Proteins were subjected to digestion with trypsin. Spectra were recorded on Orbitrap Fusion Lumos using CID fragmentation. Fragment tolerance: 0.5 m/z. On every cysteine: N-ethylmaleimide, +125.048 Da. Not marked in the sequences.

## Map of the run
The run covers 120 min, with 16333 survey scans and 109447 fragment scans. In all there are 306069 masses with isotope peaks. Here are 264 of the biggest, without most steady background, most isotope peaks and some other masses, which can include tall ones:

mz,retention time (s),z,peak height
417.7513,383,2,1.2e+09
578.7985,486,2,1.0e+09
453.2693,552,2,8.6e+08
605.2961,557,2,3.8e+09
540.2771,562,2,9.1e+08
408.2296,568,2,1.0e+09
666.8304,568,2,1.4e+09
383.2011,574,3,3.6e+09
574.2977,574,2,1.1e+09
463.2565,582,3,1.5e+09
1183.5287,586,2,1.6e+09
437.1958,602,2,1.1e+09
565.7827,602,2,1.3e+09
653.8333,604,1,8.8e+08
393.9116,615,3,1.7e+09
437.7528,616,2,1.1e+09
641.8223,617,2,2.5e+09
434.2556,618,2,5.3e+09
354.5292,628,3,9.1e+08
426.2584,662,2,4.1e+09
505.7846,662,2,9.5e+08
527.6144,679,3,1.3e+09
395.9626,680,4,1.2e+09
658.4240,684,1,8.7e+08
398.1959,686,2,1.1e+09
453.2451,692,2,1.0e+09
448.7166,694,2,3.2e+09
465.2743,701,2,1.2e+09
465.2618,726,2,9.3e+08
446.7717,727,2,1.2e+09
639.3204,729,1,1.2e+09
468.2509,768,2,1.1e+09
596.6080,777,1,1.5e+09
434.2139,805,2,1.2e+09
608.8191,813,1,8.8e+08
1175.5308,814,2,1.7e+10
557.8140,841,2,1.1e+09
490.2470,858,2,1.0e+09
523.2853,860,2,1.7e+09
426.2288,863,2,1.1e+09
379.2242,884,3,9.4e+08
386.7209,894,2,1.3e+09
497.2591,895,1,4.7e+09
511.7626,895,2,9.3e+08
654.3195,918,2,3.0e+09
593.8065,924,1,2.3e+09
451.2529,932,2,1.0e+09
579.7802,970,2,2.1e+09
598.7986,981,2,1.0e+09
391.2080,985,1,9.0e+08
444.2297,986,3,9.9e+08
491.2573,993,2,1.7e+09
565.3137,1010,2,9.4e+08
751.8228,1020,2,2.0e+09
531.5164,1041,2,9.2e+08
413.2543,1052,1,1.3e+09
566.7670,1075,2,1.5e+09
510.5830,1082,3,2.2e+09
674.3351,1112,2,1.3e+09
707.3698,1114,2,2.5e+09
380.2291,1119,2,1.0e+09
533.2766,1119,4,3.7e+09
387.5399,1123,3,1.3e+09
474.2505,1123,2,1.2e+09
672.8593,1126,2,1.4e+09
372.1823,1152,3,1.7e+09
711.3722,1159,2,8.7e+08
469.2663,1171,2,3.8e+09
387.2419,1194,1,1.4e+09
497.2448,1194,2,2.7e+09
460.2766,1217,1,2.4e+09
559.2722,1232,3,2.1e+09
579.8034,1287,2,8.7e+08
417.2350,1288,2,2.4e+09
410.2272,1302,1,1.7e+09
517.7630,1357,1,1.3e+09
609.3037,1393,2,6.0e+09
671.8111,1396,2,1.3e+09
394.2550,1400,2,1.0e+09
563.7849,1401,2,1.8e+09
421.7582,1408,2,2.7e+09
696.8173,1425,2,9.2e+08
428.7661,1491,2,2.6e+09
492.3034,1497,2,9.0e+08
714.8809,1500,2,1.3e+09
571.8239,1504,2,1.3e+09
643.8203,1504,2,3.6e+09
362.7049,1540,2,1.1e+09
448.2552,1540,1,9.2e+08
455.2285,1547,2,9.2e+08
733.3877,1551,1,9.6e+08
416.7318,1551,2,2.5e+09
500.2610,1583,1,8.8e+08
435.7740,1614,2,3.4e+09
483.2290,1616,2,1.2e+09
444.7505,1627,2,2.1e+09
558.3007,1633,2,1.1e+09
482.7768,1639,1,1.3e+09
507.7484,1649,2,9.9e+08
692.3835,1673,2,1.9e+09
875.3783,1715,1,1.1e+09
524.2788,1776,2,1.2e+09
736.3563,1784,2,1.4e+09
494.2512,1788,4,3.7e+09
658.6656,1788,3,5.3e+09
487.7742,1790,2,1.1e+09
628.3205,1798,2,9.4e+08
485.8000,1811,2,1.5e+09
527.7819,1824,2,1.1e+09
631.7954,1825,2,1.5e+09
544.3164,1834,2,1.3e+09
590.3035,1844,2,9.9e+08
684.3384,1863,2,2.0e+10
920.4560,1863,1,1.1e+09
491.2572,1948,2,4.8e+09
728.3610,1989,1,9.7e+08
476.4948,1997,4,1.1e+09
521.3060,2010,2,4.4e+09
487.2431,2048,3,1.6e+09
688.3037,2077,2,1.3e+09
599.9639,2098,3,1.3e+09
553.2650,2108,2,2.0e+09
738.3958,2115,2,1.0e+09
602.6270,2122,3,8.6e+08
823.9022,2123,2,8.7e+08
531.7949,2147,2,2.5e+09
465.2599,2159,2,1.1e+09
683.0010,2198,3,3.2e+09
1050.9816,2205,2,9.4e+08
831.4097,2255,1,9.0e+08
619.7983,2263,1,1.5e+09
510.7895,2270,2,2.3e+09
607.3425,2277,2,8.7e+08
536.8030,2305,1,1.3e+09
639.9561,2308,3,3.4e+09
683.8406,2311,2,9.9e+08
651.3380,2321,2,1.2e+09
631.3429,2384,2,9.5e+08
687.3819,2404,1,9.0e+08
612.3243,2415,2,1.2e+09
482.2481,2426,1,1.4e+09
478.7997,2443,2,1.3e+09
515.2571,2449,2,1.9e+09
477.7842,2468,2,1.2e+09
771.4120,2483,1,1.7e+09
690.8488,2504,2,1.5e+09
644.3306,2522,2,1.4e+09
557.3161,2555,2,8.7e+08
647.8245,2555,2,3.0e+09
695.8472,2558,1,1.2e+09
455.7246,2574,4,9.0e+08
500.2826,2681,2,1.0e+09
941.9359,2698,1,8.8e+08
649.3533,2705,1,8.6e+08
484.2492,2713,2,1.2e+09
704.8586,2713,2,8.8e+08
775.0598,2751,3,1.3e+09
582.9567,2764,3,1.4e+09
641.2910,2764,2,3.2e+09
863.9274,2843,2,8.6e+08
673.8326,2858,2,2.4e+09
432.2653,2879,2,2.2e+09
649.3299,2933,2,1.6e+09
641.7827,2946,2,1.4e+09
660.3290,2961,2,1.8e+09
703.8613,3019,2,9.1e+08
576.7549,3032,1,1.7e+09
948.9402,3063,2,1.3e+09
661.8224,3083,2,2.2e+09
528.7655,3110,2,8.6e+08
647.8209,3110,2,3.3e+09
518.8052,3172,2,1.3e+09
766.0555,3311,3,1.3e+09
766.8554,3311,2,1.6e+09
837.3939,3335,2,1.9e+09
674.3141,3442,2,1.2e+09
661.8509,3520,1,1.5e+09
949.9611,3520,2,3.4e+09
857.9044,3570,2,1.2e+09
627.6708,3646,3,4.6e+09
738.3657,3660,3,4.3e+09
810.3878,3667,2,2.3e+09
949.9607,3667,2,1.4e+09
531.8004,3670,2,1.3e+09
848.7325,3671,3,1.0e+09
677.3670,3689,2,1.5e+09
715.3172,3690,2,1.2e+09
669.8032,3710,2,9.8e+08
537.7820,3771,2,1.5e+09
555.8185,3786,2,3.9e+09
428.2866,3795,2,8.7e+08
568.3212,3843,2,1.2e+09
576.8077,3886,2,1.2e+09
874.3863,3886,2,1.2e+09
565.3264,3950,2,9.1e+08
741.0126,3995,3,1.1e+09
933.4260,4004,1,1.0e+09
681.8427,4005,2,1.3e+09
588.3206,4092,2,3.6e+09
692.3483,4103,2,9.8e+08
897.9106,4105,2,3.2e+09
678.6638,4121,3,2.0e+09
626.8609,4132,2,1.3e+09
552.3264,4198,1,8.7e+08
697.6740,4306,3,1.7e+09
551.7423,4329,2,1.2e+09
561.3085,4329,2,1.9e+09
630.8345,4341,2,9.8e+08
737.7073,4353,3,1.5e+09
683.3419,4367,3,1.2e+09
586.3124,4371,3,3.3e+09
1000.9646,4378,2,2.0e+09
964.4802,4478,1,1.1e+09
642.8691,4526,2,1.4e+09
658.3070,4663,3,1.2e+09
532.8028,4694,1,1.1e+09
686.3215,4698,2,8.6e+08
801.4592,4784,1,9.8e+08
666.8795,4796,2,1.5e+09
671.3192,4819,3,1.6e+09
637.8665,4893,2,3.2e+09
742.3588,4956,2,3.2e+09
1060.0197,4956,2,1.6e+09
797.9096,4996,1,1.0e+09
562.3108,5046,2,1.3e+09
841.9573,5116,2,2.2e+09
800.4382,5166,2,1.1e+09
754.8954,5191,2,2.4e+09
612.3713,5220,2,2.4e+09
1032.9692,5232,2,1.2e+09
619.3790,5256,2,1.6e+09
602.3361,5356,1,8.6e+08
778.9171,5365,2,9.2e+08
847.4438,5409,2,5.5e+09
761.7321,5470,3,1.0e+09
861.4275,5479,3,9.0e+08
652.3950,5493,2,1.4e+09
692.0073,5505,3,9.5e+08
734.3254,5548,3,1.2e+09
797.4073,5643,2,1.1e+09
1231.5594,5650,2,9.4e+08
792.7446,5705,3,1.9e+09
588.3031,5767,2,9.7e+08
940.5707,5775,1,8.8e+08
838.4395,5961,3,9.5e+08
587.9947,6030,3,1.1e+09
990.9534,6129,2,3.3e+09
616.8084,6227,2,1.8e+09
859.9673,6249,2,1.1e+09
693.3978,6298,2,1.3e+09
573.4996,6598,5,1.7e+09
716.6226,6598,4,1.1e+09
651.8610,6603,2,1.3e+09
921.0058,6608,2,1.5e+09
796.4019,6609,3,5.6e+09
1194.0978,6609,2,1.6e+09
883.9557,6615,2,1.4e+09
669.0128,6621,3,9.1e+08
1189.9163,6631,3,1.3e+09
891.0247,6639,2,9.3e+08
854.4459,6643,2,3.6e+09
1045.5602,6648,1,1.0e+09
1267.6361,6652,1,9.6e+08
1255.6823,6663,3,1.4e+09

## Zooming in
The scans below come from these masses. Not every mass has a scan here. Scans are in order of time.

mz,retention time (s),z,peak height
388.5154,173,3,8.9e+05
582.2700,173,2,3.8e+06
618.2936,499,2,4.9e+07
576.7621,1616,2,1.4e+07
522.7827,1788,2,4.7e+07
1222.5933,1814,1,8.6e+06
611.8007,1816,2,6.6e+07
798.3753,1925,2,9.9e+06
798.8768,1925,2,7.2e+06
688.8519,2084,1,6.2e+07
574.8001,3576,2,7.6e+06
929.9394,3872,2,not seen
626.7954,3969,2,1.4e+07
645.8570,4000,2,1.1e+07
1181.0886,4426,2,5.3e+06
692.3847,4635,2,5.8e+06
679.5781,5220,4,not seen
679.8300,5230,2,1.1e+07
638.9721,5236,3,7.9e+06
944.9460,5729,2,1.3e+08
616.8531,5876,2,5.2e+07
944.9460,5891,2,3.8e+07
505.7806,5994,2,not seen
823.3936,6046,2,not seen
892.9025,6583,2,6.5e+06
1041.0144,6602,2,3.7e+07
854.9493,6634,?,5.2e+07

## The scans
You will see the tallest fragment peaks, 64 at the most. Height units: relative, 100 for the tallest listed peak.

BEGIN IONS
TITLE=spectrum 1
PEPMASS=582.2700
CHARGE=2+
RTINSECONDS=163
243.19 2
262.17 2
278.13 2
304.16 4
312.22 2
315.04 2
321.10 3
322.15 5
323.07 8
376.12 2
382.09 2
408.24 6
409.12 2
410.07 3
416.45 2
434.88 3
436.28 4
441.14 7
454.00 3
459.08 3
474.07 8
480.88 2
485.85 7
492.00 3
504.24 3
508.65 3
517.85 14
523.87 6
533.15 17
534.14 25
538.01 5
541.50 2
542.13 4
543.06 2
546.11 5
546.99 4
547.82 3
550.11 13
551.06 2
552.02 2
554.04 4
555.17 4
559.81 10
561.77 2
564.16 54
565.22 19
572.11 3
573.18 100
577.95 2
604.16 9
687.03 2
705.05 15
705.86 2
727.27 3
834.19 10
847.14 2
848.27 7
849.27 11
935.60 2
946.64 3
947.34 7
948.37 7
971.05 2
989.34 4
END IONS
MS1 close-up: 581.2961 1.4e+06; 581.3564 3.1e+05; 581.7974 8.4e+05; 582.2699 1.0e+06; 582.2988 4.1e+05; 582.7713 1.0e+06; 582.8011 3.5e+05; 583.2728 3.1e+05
Leading candidate: ESLETYHER (confidence 99%)
Peak assignments: y2 +ER = 304.16; y4 +YH = 604.16; y6 +ET = 834.19; y7 +L = 947.34; y8²⁺ +S = 517.85; b4 = 459.08; b8 = 989.34; b5-H2O = 542.13; y5 or b6-H2O = 705.05; precursor-H2O²⁺ = 573.18

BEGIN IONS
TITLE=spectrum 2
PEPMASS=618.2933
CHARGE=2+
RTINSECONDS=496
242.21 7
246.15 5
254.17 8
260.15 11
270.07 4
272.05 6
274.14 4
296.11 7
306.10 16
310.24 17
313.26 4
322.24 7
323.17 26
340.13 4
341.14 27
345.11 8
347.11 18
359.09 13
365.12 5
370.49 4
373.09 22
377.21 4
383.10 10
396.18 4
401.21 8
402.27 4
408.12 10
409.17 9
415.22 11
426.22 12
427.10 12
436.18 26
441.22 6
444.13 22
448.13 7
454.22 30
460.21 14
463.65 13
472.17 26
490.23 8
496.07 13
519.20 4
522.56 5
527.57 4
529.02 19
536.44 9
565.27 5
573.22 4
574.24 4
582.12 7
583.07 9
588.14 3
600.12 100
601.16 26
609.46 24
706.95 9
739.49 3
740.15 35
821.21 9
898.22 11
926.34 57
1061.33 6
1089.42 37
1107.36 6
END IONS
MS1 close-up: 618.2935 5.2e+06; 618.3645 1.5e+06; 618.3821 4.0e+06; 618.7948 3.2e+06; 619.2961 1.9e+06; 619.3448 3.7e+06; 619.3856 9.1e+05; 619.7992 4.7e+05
Leading candidate: REENPNWYK (confidence 99%)
Peak assignments: y2 +YK = 310.24; y3 +W = 496.07; y6 +NPN = 821.21; b3 +REE = 415.22; b4 +N = 529.02; b6 +PN = 740.15; b7 +W = 926.34; b7²⁺ = 463.65; b8 +Y = 1089.42; precursor-H2O²⁺ = 609.46

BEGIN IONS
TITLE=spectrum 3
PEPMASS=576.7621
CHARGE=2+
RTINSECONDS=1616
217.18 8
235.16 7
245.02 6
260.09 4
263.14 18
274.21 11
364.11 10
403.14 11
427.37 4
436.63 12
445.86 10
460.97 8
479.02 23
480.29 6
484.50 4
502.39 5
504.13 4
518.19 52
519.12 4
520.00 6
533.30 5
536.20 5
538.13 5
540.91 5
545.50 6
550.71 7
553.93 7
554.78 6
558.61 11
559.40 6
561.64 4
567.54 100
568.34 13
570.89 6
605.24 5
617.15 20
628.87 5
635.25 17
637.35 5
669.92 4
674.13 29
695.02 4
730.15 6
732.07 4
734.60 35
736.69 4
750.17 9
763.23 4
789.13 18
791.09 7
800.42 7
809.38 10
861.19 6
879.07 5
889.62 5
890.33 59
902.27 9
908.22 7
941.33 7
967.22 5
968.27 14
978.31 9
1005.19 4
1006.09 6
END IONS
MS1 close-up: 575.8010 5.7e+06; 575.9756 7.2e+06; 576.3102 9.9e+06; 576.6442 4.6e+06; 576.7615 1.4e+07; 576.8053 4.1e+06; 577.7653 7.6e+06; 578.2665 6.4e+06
Leading candidate: FDTDGVDEVR (confidence 99%)
Peak assignments: y2 +VR = 274.21; y3 +E = 403.14; y4 +D = 518.19; y6 +GV = 674.13; y7 +D = 789.13; y8 +T = 890.33; y8²⁺ = 445.86; b2 +FD = 263.14; b3 +T = 364.11; b4 +D = 479.02; b5 +G = 536.20; b6 +V = 635.25; b7 +D = 750.17; b9 +EV = 978.31; y8-H2O²⁺ = 436.63; b2-H2O = 245.02; b4-H2O = 460.97; b8-H2O = 861.19; a2 = 235.16; y5 or b6-H2O = 617.15; precursor-H2O²⁺ = 567.54; y4 isotope = 519.12

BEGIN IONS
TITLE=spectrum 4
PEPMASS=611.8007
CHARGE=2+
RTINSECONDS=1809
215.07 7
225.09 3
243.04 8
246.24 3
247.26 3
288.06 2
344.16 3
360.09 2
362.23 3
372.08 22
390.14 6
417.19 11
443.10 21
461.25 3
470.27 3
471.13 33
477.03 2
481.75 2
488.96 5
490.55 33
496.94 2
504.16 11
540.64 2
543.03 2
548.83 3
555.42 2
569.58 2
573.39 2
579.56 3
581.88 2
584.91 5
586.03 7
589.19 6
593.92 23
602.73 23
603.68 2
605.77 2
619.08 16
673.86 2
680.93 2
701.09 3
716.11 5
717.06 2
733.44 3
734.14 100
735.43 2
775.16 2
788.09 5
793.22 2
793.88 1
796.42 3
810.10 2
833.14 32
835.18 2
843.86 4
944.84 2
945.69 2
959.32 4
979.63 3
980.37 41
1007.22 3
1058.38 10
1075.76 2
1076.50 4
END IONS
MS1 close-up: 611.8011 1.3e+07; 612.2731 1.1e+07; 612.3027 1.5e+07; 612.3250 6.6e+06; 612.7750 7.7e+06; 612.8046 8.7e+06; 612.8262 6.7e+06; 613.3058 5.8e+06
Leading candidate: EIFVDDSGNVK (confidence 99%)
Peak assignments: y2 +VK = 246.24; y3 +N = 360.09; y4 +G = 417.19; y5 +S = 504.16; y6 +D = 619.08; y7 +D = 734.14; y8 +V = 833.14; y9 +F = 980.37; y9²⁺ = 490.55; b2 +EI = 243.04; b3 +F = 390.14; y7-H2O = 716.11; b2-H2O = 225.09; b3-H2O = 372.08; b4-H2O = 471.13; b6-H2O = 701.09; b9-H2O = 959.32; b10-H2O = 1058.38; a2 = 215.07; a3 = 362.23; a4 = 461.25; precursor-H2O²⁺ = 602.73; y7-H2O isotope = 717.06

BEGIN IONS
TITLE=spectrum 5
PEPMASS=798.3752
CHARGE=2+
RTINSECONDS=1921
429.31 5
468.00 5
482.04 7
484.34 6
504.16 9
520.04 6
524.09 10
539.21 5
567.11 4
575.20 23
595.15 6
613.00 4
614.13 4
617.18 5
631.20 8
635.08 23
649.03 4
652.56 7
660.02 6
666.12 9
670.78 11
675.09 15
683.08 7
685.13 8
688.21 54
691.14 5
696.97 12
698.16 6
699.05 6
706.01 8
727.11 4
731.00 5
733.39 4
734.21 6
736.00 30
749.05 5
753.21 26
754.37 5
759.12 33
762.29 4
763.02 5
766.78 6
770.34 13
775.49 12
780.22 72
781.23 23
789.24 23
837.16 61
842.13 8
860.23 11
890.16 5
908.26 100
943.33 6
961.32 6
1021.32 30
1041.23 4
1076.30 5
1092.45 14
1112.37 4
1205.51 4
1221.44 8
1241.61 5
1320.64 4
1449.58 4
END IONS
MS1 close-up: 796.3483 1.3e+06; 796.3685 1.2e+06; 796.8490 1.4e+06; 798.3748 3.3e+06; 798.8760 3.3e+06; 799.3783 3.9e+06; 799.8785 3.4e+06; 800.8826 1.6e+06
Leading candidate: VFQEAIATTDEDEK (confidence 99%)
Peak assignments: y4 = 520.04; y5 +D = 635.08; y6 +T = 736.00; y7 +T = 837.16; y8 +A = 908.26; y9 +I = 1021.32; y10 +A = 1092.45; y11 +E = 1221.44; y12²⁺ +Q = 675.09; b4 = 504.16; b5 +A = 575.20; b6 +I = 688.21; b7 +A = 759.12; b8 +T = 860.23; b9 +T = 961.32; b10 +D = 1076.30; b11 +E = 1205.51; b13 +DE = 1449.58; y5-H2O = 617.18; y8-H2O = 890.16; y12-H2O²⁺ = 666.12; b9-H2O = 943.33; precursor-H2O²⁺ = 789.24

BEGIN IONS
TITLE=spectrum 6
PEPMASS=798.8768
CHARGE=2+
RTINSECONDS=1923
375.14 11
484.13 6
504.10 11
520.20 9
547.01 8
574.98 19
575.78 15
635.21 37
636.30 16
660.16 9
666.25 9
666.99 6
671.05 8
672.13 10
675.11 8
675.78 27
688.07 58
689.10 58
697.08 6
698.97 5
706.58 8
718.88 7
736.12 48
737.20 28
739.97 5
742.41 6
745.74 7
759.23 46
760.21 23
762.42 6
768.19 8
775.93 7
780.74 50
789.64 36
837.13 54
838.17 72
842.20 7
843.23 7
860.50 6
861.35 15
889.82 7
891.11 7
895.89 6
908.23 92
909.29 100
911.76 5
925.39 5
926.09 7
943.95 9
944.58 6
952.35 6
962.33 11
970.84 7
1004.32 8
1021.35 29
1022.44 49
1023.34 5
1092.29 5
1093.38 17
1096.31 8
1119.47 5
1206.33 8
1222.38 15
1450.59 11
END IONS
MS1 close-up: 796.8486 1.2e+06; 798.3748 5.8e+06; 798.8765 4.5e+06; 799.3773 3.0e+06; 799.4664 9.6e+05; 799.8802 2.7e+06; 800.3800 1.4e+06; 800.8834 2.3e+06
Leading candidate: VFQEAIATTDEDEK isolated at M+1 (confidence 99%)
Peak assignments: y4 = 520.20; y5 +D = 635.21; y6 +T = 736.12; y7 +T = 837.13; y8 +A = 908.23; y9 +I = 1021.35; y10 +A = 1092.29; y12²⁺ +QE = 675.11; b3 +VFQ = 375.14; b4 +E = 504.10; b5 +A = 574.98; b6 +I = 688.07; b7 +A = 759.23; b8 +T = 860.50; y8-NH3 = 891.11; y9-NH3 = 1004.32; y12-H2O²⁺ = 666.25; b6-NH3 = 671.05; b7-NH3 = 742.41; b8-H2O = 842.20; b8-NH3 = 843.23; a6 = 660.16; a5 or y10²⁺ = 547.01; precursor-H2O²⁺ = 789.64; y5 isotope = 636.30; y6 isotope = 737.20; b7 isotope = 760.21

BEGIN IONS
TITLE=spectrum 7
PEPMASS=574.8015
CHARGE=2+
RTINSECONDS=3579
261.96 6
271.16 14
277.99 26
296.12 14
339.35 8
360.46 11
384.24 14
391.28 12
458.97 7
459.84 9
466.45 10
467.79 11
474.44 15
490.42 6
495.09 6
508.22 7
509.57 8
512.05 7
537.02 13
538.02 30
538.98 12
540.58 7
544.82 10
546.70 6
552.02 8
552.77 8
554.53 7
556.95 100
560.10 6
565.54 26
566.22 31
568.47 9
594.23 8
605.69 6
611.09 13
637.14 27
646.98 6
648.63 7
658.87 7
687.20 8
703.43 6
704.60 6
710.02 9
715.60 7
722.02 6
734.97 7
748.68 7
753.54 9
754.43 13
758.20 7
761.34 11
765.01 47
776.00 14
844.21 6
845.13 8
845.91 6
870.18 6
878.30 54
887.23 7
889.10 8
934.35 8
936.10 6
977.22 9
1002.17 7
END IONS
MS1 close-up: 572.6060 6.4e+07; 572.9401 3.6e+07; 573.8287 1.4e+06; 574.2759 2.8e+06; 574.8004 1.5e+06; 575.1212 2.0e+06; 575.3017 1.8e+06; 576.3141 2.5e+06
Leading candidate: GNVLQVFEDK (confidence 99%)
Peak assignments: y2 +DK = 261.96; y4 +FE = 538.02; y5 +V = 637.14; y6 +Q = 765.01; y7 +L = 878.30; y8 +V = 977.22; b3 +GNV = 271.16; b4 +L = 384.24; b5 +Q = 512.05; b6 +V = 611.09; b7 +F = 758.20; b8 +E = 887.23; b9 +D = 1002.17; b5-NH3 = 495.09; b6-NH3 = 594.23; b8-NH3 = 870.18; precursor-H2O²⁺ = 565.54; y4 isotope = 538.98

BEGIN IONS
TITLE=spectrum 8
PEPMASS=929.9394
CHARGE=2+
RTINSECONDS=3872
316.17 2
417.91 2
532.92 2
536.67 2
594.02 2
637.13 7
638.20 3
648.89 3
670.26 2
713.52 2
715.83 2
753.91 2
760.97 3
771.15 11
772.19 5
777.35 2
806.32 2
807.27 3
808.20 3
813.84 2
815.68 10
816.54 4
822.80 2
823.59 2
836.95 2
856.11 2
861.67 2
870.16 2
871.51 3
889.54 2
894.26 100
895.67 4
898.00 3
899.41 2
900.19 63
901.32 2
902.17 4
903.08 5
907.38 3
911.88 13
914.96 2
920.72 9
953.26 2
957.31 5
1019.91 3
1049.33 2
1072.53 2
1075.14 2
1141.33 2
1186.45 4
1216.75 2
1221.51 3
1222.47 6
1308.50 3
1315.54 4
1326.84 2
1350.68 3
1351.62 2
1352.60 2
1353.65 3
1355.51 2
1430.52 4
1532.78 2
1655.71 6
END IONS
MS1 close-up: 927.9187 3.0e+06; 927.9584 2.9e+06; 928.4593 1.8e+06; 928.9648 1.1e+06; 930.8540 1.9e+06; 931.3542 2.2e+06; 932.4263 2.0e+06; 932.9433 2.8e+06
Leading candidate: EVSLDENDSVTHDTIGK (confidence 99%)
Peak assignments: y6 = 670.26; y7 +T = 771.15; y9 +SV = 957.31; y10²⁺ +D = 536.67; y11 +N = 1186.45; y12 +E = 1315.54; y13 +D = 1430.52; y13²⁺ = 715.83; y15²⁺ +SL = 815.68; b8 = 902.17; b15 = 1655.71; b12-H2O = 1308.50; precursor-H2O²⁺ = 920.72; y7 isotope = 772.19

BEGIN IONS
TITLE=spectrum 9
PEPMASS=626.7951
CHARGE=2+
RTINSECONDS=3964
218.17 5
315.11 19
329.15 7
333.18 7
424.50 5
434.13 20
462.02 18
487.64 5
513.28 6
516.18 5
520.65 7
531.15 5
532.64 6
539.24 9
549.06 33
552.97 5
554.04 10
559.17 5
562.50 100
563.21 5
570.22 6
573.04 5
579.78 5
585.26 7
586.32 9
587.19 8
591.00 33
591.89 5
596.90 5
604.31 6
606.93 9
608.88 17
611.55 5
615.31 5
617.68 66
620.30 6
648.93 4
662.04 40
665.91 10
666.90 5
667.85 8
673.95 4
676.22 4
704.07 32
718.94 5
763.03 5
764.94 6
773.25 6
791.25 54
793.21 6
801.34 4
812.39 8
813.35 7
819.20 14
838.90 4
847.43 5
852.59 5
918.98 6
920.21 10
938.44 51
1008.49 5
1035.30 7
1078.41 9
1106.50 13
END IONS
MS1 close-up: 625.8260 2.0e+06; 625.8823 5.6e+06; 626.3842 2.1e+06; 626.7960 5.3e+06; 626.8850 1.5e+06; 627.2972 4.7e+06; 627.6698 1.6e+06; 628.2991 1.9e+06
Leading candidate: GAWFELDTDAK (confidence 99%)
Peak assignments: y2 +AK = 218.17; y3 +D = 333.18; y4 +T = 434.13; y5 +D = 549.06; y6 +L = 662.04; y7 +E = 791.25; y8 +F = 938.44; y9²⁺ +W = 562.50; b3 +GAW = 315.11; b4 +F = 462.02; b5 +E = 591.00; b6 +L = 704.07; b7 +D = 819.20; b8 +T = 920.21; b9 +D = 1035.30; y5-H2O = 531.15; y7-H2O = 773.25; b5-H2O = 573.04; b7-H2O = 801.34; a6 = 676.22; a10 = 1078.41; b10 or y9-H2O = 1106.50; precursor-H2O²⁺ = 617.68; b5 isotope = 591.89

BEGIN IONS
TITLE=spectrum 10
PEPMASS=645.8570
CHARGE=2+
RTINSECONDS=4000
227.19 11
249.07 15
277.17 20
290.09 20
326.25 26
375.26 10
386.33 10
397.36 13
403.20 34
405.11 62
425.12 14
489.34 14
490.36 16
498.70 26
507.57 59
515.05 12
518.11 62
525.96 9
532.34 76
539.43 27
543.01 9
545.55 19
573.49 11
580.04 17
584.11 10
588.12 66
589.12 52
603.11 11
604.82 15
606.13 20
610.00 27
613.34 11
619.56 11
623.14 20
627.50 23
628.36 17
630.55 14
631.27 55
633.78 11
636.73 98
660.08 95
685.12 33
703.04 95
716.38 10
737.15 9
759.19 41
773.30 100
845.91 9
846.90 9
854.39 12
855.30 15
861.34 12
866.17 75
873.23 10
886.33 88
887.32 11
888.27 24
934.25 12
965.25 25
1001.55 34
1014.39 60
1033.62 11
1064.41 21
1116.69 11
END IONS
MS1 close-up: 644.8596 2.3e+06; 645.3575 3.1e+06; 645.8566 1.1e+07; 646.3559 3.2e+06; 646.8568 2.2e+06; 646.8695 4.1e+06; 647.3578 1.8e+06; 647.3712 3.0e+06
Leading candidate: IYQIIQEIDR (confidence 99%)
Peak assignments: y2 +DR = 290.09; y3 +I = 403.20; y4 +E = 532.34; y5 +Q = 660.08; y6 +I = 773.30; y7 +I = 886.33; y8 +Q = 1014.39; y8²⁺ = 507.57; b2 +IY = 277.17; b3 +Q = 405.11; b4 +I = 518.11; b5 +I = 631.27; b6 +Q = 759.19; b7 +E = 888.27; b8 +I = 1001.55; y4-NH3 = 515.05; b5-H2O = 613.34; a2 = 249.07; precursor-H2O²⁺ = 636.73; y7 isotope = 887.32

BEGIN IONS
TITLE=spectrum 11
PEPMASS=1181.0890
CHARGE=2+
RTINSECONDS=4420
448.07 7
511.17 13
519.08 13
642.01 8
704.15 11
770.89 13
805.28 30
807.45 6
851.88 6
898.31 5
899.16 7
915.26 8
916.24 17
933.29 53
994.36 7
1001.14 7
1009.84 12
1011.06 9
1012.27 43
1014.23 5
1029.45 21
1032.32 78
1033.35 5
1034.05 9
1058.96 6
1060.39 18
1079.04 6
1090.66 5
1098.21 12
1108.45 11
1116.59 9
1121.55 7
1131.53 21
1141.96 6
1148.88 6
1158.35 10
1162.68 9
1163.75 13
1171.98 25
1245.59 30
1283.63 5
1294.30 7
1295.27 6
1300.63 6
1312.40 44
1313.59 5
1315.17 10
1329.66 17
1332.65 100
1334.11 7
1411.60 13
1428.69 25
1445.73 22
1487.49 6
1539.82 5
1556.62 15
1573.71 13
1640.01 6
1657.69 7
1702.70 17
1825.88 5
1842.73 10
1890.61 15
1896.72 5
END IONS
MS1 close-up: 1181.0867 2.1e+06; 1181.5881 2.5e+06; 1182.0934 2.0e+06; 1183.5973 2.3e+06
Leading candidate: QLTQGMEQISNVVQTNAATAEK (confidence 99%)
Peak assignments: y4 = 448.07; y5 +A = 519.08; y7 +NA = 704.15; y8 +T = 805.28; y9 +Q = 933.29; y10 +V = 1032.32; y11 +V = 1131.53; y12 +N = 1245.59; y13 +S = 1332.65; y14 +I = 1445.73; y15 +Q = 1573.71; y16 +E = 1702.70; y16²⁺ = 851.88; y18 +GM = 1890.61; y19²⁺ +Q = 1009.84; y20²⁺ +T = 1060.39; b8 = 916.24; b9 +I = 1029.45; b10 +S = 1116.59; b12 +NV = 1329.66; b13 +V = 1428.69; b14 +Q = 1556.62; b15 +T = 1657.69; b17 +NA = 1842.73; y9-H2O = 915.26; b5-NH3 = 511.17; b6-NH3 = 642.01; b8-H2O = 898.31; b8-NH3 = 899.16; b9-NH3 = 1012.27; b12-NH3 = 1312.40; b13-NH3 = 1411.60; b14-NH3 = 1539.82; b17-NH3 = 1825.88; b18-NH3 = 1896.72; precursor-H2O²⁺ = 1171.98; y10 isotope = 1033.35; b12-NH3 isotope = 1313.59

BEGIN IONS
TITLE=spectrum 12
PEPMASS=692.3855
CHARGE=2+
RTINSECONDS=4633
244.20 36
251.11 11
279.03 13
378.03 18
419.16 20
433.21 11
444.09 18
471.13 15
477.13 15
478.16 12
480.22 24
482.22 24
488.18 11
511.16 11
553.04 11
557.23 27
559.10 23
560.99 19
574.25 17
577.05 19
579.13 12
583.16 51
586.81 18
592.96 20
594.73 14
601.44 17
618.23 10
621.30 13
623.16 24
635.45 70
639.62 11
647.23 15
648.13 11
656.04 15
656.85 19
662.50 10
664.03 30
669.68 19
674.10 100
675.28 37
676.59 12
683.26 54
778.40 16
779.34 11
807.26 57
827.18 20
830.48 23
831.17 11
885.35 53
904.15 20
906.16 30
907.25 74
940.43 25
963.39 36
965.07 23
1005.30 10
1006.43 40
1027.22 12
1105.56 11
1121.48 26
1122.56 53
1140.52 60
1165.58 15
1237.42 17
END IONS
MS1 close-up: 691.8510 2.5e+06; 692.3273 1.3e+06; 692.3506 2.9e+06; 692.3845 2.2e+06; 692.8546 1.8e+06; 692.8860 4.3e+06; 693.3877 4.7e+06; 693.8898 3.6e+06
Leading candidate: AFSDGVLHLSIPK (confidence 99%)
Peak assignments: y2 +PK = 244.20; y4 +SI = 444.09; y5 +L = 557.23; y7 +LH = 807.26; y8 +V = 906.16; y9 +G = 963.39; y9²⁺ = 482.22; y11 +SD = 1165.58; y11²⁺ = 583.16; y12²⁺ +F = 656.85; b6 = 577.05; b8 +LH = 827.18; b9 +L = 940.43; b10 +S = 1027.22; b11 +I = 1140.52; b12 +P = 1237.42; b6-H2O = 559.10; precursor-H2O²⁺ = 683.26

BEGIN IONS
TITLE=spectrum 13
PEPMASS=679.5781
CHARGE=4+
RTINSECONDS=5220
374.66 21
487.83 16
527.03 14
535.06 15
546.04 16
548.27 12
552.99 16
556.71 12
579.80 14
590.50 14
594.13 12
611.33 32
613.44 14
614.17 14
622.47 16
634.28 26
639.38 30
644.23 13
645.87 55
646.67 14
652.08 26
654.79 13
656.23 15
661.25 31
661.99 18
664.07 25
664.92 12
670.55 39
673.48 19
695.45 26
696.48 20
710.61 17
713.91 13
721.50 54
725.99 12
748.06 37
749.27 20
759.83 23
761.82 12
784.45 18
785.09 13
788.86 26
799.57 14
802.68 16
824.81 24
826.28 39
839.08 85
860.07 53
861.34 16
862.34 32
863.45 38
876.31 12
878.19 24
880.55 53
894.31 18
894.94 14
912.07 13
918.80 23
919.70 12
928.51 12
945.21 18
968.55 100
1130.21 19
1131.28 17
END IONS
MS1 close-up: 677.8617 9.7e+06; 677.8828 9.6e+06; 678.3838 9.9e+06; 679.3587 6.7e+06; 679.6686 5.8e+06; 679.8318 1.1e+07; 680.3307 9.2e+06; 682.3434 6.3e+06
Leading candidate: HTANEVKPDFWLMGEVIHGDYTR (confidence 99%)
Peak assignments: y5 = 611.33; y6 +H = 748.06; y6²⁺ = 374.66; y7 +I = 861.34; y11²⁺ = 639.38; y13²⁺ +WL = 788.86; y14²⁺ +F = 862.34; y16²⁺ +PD = 968.55; y16³⁺ = 645.87; y21³⁺ = 826.28; y22³⁺ +T = 860.07; b5 = 552.99; b6 +V = 652.08; b15²⁺ = 878.19; y5-NH3 = 594.13; b5-H2O = 535.06; b19³⁺ or y18³⁺ = 721.50

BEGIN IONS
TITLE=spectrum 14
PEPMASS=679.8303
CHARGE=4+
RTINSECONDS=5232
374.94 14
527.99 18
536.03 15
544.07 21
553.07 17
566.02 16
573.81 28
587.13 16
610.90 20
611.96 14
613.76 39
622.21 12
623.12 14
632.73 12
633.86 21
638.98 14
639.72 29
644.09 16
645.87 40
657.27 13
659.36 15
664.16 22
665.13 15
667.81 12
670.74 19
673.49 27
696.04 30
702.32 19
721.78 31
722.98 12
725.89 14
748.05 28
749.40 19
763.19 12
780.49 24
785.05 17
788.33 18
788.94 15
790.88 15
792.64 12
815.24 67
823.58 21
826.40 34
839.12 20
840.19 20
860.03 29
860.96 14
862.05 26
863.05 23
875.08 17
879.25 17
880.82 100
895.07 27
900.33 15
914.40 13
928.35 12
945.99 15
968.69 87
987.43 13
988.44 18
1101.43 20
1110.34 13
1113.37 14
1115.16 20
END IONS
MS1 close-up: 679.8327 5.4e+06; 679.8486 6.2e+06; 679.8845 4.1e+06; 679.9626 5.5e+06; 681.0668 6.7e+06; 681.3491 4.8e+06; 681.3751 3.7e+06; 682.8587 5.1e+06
Leading candidate: HTANEVKPDFWLMGEVIHGDYTR isolated at M+1 (confidence 99%)
Peak assignments: y5 = 610.90; y6 +H = 748.05; y11²⁺ = 638.98; y12²⁺ +L = 696.04; y13²⁺ +W = 788.94; y15³⁺ +DF = 613.76; y16²⁺ +P = 968.69; y16³⁺ = 645.87; y18³⁺ +VK = 721.78; y21³⁺ +ANE = 826.40; b5 = 553.07; b7-NH3 = 763.19; b5-NH3 or y4-H2O = 536.03

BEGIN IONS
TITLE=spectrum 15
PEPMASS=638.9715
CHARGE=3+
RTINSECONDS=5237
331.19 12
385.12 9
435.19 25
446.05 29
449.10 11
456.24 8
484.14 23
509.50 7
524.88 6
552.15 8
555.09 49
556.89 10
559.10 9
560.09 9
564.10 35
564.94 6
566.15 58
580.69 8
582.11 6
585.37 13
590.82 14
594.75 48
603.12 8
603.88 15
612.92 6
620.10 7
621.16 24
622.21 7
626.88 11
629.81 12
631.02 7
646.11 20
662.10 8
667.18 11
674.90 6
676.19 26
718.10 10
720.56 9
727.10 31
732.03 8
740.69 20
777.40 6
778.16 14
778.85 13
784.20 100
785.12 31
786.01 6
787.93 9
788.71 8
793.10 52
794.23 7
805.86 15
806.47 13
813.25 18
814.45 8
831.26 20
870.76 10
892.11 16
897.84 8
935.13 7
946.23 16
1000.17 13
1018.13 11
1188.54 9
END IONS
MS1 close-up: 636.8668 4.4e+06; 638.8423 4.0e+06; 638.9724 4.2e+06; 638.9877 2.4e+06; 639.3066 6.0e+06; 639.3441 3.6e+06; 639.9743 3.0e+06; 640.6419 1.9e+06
Leading candidate: ETFHGYAPDLGYEFLR (confidence 99%)
Peak assignments: y3 +FLR = 435.19; y4 +E = 564.10; y5 +Y = 727.10; y6 +G = 784.20; y7²⁺ +L = 449.10; y9²⁺ +PD = 555.09; y10²⁺ +A = 590.82; b9 = 1018.13; b9²⁺ = 509.50; b10²⁺ +L = 566.15; b11 +G = 1188.54; b11²⁺ = 594.75; b12²⁺ +Y = 676.19; b13²⁺ +E = 740.69; b15²⁺ +FL = 870.76; b12-H2O²⁺ = 667.18; y4 isotope = 564.94; y6 isotope = 785.12

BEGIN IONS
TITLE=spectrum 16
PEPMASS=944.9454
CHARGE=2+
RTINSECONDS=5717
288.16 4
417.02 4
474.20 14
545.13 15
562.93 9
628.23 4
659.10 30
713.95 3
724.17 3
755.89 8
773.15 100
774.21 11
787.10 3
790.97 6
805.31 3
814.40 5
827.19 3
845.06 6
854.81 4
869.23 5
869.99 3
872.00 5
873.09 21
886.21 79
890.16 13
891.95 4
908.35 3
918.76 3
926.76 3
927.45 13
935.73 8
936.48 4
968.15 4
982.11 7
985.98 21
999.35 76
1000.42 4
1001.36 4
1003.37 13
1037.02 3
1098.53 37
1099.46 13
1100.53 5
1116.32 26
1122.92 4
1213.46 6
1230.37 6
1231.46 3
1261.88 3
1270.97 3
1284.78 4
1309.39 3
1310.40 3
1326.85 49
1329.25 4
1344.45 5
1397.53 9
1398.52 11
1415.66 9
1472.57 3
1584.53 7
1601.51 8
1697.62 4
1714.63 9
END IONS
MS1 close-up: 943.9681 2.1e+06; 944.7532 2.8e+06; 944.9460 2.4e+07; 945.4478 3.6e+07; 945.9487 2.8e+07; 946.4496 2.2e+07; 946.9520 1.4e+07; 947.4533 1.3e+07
Leading candidate: FDDNACVLLNNAGEIR (confidence 99%)
Peak assignments: y2 +IR = 288.16; y3 +E = 417.02; y4 +G = 474.20; y5 +A = 545.13; y6 +N = 659.10; y7 +N = 773.15; y8 +L = 886.21; y9 +L = 999.35; y10 +V = 1098.53; y11 +C = 1326.85; y12 +A = 1397.53; b5 = 562.93; b6 +C = 790.97; b7 +V = 890.16; b8 +L = 1003.37; b9 +L = 1116.32; b10 +N = 1230.37; b11 +N = 1344.45; b12 +A = 1415.66; b13 +G = 1472.57; b14 +E = 1601.51; b15 +I = 1714.63; y8-NH3 = 869.23; y11-NH3 = 1309.39; b7-NH3 = 873.09; b10-NH3 = 1213.46; b12-NH3 = 1398.52; b14-NH3 = 1584.53; b15-NH3 = 1697.62; precursor-H2O²⁺ = 935.73; y9 isotope = 1000.42; y10 isotope = 1099.46; b10 isotope = 1231.46; y11-NH3 isotope = 1310.40

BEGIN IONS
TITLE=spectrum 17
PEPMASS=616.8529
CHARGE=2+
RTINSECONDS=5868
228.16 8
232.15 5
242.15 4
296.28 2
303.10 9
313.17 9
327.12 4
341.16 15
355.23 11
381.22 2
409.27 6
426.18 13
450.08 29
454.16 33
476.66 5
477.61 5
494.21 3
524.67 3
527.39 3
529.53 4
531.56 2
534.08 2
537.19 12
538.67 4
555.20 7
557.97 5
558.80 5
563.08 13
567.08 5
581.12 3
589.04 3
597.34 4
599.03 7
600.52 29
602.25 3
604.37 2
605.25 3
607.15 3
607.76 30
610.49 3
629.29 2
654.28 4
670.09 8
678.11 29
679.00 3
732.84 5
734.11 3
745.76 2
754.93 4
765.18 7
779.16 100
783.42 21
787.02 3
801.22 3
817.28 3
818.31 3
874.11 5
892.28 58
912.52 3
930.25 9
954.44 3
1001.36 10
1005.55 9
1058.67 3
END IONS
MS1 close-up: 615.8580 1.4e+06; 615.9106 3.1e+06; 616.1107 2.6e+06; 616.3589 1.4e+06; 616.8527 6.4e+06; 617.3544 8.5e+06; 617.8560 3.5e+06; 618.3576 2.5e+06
Leading candidate: VGALLTDIFAGR (confidence 99%)
Peak assignments: y2 +GR = 232.15; y3 +A = 303.10; y4 +F = 450.08; y5 +I = 563.08; y6 +D = 678.11; y7 +T = 779.16; y8 +L = 892.28; y9 +L = 1005.55; b3 +VGA = 228.16; b4 +L = 341.16; b5 +L = 454.16; b6 +T = 555.20; b7 +D = 670.09; b8 +I = 783.42; b9 +F = 930.25; b10 +A = 1001.36; b6-H2O = 537.19; a4 = 313.17; a5 = 426.18; precursor-H2O²⁺ = 607.76; y6 isotope = 679.00

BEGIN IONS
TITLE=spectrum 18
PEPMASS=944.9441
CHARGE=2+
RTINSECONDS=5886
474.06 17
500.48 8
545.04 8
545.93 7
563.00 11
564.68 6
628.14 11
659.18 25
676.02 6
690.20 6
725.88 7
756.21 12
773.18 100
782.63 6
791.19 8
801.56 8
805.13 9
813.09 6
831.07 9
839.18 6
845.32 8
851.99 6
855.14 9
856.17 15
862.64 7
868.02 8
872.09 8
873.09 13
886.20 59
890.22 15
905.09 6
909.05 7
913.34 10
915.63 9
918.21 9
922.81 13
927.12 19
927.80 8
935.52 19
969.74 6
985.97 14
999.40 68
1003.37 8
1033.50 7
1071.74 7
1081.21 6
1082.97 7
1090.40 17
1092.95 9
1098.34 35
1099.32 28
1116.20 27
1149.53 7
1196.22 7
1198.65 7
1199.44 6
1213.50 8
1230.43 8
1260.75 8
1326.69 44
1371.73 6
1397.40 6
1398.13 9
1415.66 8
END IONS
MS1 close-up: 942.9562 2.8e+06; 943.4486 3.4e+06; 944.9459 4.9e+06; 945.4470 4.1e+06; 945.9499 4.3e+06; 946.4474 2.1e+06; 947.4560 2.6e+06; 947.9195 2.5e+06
The same precursor as scan 16, but 3 min later. The peaks in common include scan 16's b10, b12, y6, y7, y8, y9, y10 and y11.
Leading candidate: FDDNACVLLNNAGEIR (confidence 99%)
Peak assignments: y6 = 659.18; y7 +N = 773.18; y8 +L = 886.20; y9 +L = 999.40; y10 +V = 1098.34; y11 +C = 1326.69; b5 = 563.00; b6 +C = 791.19; b7 +V = 890.22; b8 +L = 1003.37; b9 +L = 1116.20; b10 +N = 1230.43; b12 +NA = 1415.66; b7-H2O = 872.09; b7-NH3 = 873.09; b10-NH3 = 1213.50; y4 or b4-H2O = 474.06; y5 or b5-H2O = 545.04; y7-NH3 or y13²⁺ = 756.21

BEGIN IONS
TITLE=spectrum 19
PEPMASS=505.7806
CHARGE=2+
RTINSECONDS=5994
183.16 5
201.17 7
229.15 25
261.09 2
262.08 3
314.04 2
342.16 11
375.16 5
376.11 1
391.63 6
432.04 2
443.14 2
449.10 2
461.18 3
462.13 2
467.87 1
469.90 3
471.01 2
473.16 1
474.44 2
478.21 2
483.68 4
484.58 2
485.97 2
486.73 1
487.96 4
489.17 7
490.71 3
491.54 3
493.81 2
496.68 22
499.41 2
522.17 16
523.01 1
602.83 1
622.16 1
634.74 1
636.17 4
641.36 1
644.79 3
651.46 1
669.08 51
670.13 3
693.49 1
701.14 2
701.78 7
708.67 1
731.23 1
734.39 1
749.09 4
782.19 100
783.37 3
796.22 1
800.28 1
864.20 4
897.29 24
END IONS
Leading candidate: IDIFFLDK (confidence 99%)
Peak assignments: y2 +DK = 262.08; y3 +L = 375.16; y4 +F = 522.17; y5 +F = 669.08; y6 +I = 782.19; y6²⁺ = 391.63; y7 +D = 897.29; b2 +ID = 229.15; b3 +I = 342.16; b4 +F = 489.17; b5 +F = 636.17; b6 +L = 749.09; b7 +D = 864.20; a2 = 201.17; a3 = 314.04; a4 = 461.18; precursor-H2O²⁺ = 496.68; y3 isotope = 376.11; y4 isotope = 523.01; y5 isotope = 670.13; y6 isotope = 783.37

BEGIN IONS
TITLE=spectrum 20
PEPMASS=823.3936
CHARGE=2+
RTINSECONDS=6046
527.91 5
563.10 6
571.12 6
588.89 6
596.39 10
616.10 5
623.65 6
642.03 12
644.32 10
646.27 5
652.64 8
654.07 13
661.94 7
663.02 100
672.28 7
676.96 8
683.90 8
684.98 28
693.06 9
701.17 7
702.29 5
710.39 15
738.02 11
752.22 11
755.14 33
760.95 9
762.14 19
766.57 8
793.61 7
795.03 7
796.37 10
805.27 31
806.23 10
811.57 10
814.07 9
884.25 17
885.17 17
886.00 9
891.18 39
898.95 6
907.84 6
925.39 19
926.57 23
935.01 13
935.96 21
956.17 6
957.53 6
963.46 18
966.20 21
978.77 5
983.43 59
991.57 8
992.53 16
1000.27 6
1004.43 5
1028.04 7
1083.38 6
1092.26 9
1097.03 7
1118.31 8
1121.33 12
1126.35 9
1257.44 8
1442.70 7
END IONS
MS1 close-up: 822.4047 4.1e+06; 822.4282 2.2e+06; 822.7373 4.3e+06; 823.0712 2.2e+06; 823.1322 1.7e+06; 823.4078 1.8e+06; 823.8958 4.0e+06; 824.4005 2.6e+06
Leading candidate: CLWNIEVPNNYR (confidence 99%)
Peak assignments: y5 = 663.02; y6 +V = 762.14; y7 +E = 891.18; y8 +I = 1004.43; y9 +N = 1118.31; y10²⁺ +W = 652.64; b3 +CLW = 527.91; b4 +N = 642.03; b5 +I = 755.14; b6 +E = 884.25; b7 +V = 983.43; b7-NH3 = 966.20; precursor-H2O²⁺ = 814.07

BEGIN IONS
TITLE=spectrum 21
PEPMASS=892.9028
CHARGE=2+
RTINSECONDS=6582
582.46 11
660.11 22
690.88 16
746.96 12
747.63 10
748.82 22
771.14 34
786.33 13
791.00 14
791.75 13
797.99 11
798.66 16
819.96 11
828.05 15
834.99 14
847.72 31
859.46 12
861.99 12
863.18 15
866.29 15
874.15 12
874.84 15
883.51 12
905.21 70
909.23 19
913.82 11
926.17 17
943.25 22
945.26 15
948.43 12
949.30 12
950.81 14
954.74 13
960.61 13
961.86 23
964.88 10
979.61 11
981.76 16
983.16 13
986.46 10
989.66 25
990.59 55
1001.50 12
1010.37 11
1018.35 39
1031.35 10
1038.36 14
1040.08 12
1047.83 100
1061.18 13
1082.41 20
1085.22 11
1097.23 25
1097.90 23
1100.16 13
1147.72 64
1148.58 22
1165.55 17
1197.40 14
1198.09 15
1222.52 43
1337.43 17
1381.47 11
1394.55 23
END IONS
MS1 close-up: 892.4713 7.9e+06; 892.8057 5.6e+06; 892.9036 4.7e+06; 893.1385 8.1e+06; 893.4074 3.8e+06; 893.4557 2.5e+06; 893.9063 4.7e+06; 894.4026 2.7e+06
Leading candidate: ENFGDGFINMCTAIK (confidence 99%)
Peak assignments: y5 = 660.11; y7 +NM = 905.21; y8 +I = 1018.35; y9 +F = 1165.55; y10 +G = 1222.52; y11 +D = 1337.43; y12 +G = 1394.55; y13²⁺ +F = 771.14; b8-NH3 = 863.18

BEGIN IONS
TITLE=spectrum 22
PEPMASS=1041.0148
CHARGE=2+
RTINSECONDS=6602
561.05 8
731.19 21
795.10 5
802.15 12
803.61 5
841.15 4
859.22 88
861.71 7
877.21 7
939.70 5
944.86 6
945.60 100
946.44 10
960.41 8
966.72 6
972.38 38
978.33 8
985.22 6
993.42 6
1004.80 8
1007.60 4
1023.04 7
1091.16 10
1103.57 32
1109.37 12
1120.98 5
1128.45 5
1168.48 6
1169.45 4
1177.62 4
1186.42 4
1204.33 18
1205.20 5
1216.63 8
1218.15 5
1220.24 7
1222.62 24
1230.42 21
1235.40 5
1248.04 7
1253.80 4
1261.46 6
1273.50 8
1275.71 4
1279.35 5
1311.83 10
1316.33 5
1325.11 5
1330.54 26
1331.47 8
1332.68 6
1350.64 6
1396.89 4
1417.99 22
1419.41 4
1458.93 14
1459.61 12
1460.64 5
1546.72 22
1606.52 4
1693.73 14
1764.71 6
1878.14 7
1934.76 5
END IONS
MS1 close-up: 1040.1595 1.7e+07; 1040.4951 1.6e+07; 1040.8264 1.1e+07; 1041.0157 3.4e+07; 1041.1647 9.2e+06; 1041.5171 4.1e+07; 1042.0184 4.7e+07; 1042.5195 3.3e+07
Leading candidate: no confident match

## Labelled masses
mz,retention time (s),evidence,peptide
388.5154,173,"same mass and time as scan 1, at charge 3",ESLETYHER
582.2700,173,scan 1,ESLETYHER
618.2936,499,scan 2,REENPNWYK
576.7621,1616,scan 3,FDTDGVDEVR
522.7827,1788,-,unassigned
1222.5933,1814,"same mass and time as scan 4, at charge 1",EIFVDDSGNVK
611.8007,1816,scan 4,EIFVDDSGNVK
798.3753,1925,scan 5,VFQEAIATTDEDEK
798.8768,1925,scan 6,VFQEAIATTDEDEK isolated at M+1
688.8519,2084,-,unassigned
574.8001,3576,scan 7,GNVLQVFEDK
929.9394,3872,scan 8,EVSLDENDSVTHDTIGK
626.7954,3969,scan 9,GAWFELDTDAK
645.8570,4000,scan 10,IYQIIQEIDR
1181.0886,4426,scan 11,QLTQGMEQISNVVQTNAATAEK
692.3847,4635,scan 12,AFSDGVLHLSIPK
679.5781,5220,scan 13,HTANEVKPDFWLMGEVIHGDYTR
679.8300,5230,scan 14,HTANEVKPDFWLMGEVIHGDYTR isolated at M+1
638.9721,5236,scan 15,ETFHGYAPDLGYEFLR
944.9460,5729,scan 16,FDDNACVLLNNAGEIR
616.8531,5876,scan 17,VGALLTDIFAGR
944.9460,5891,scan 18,FDDNACVLLNNAGEIR
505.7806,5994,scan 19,IDIFFLDK
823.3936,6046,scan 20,CLWNIEVPNNYR
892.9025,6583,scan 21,ENFGDGFINMCTAIK
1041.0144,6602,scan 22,unassigned
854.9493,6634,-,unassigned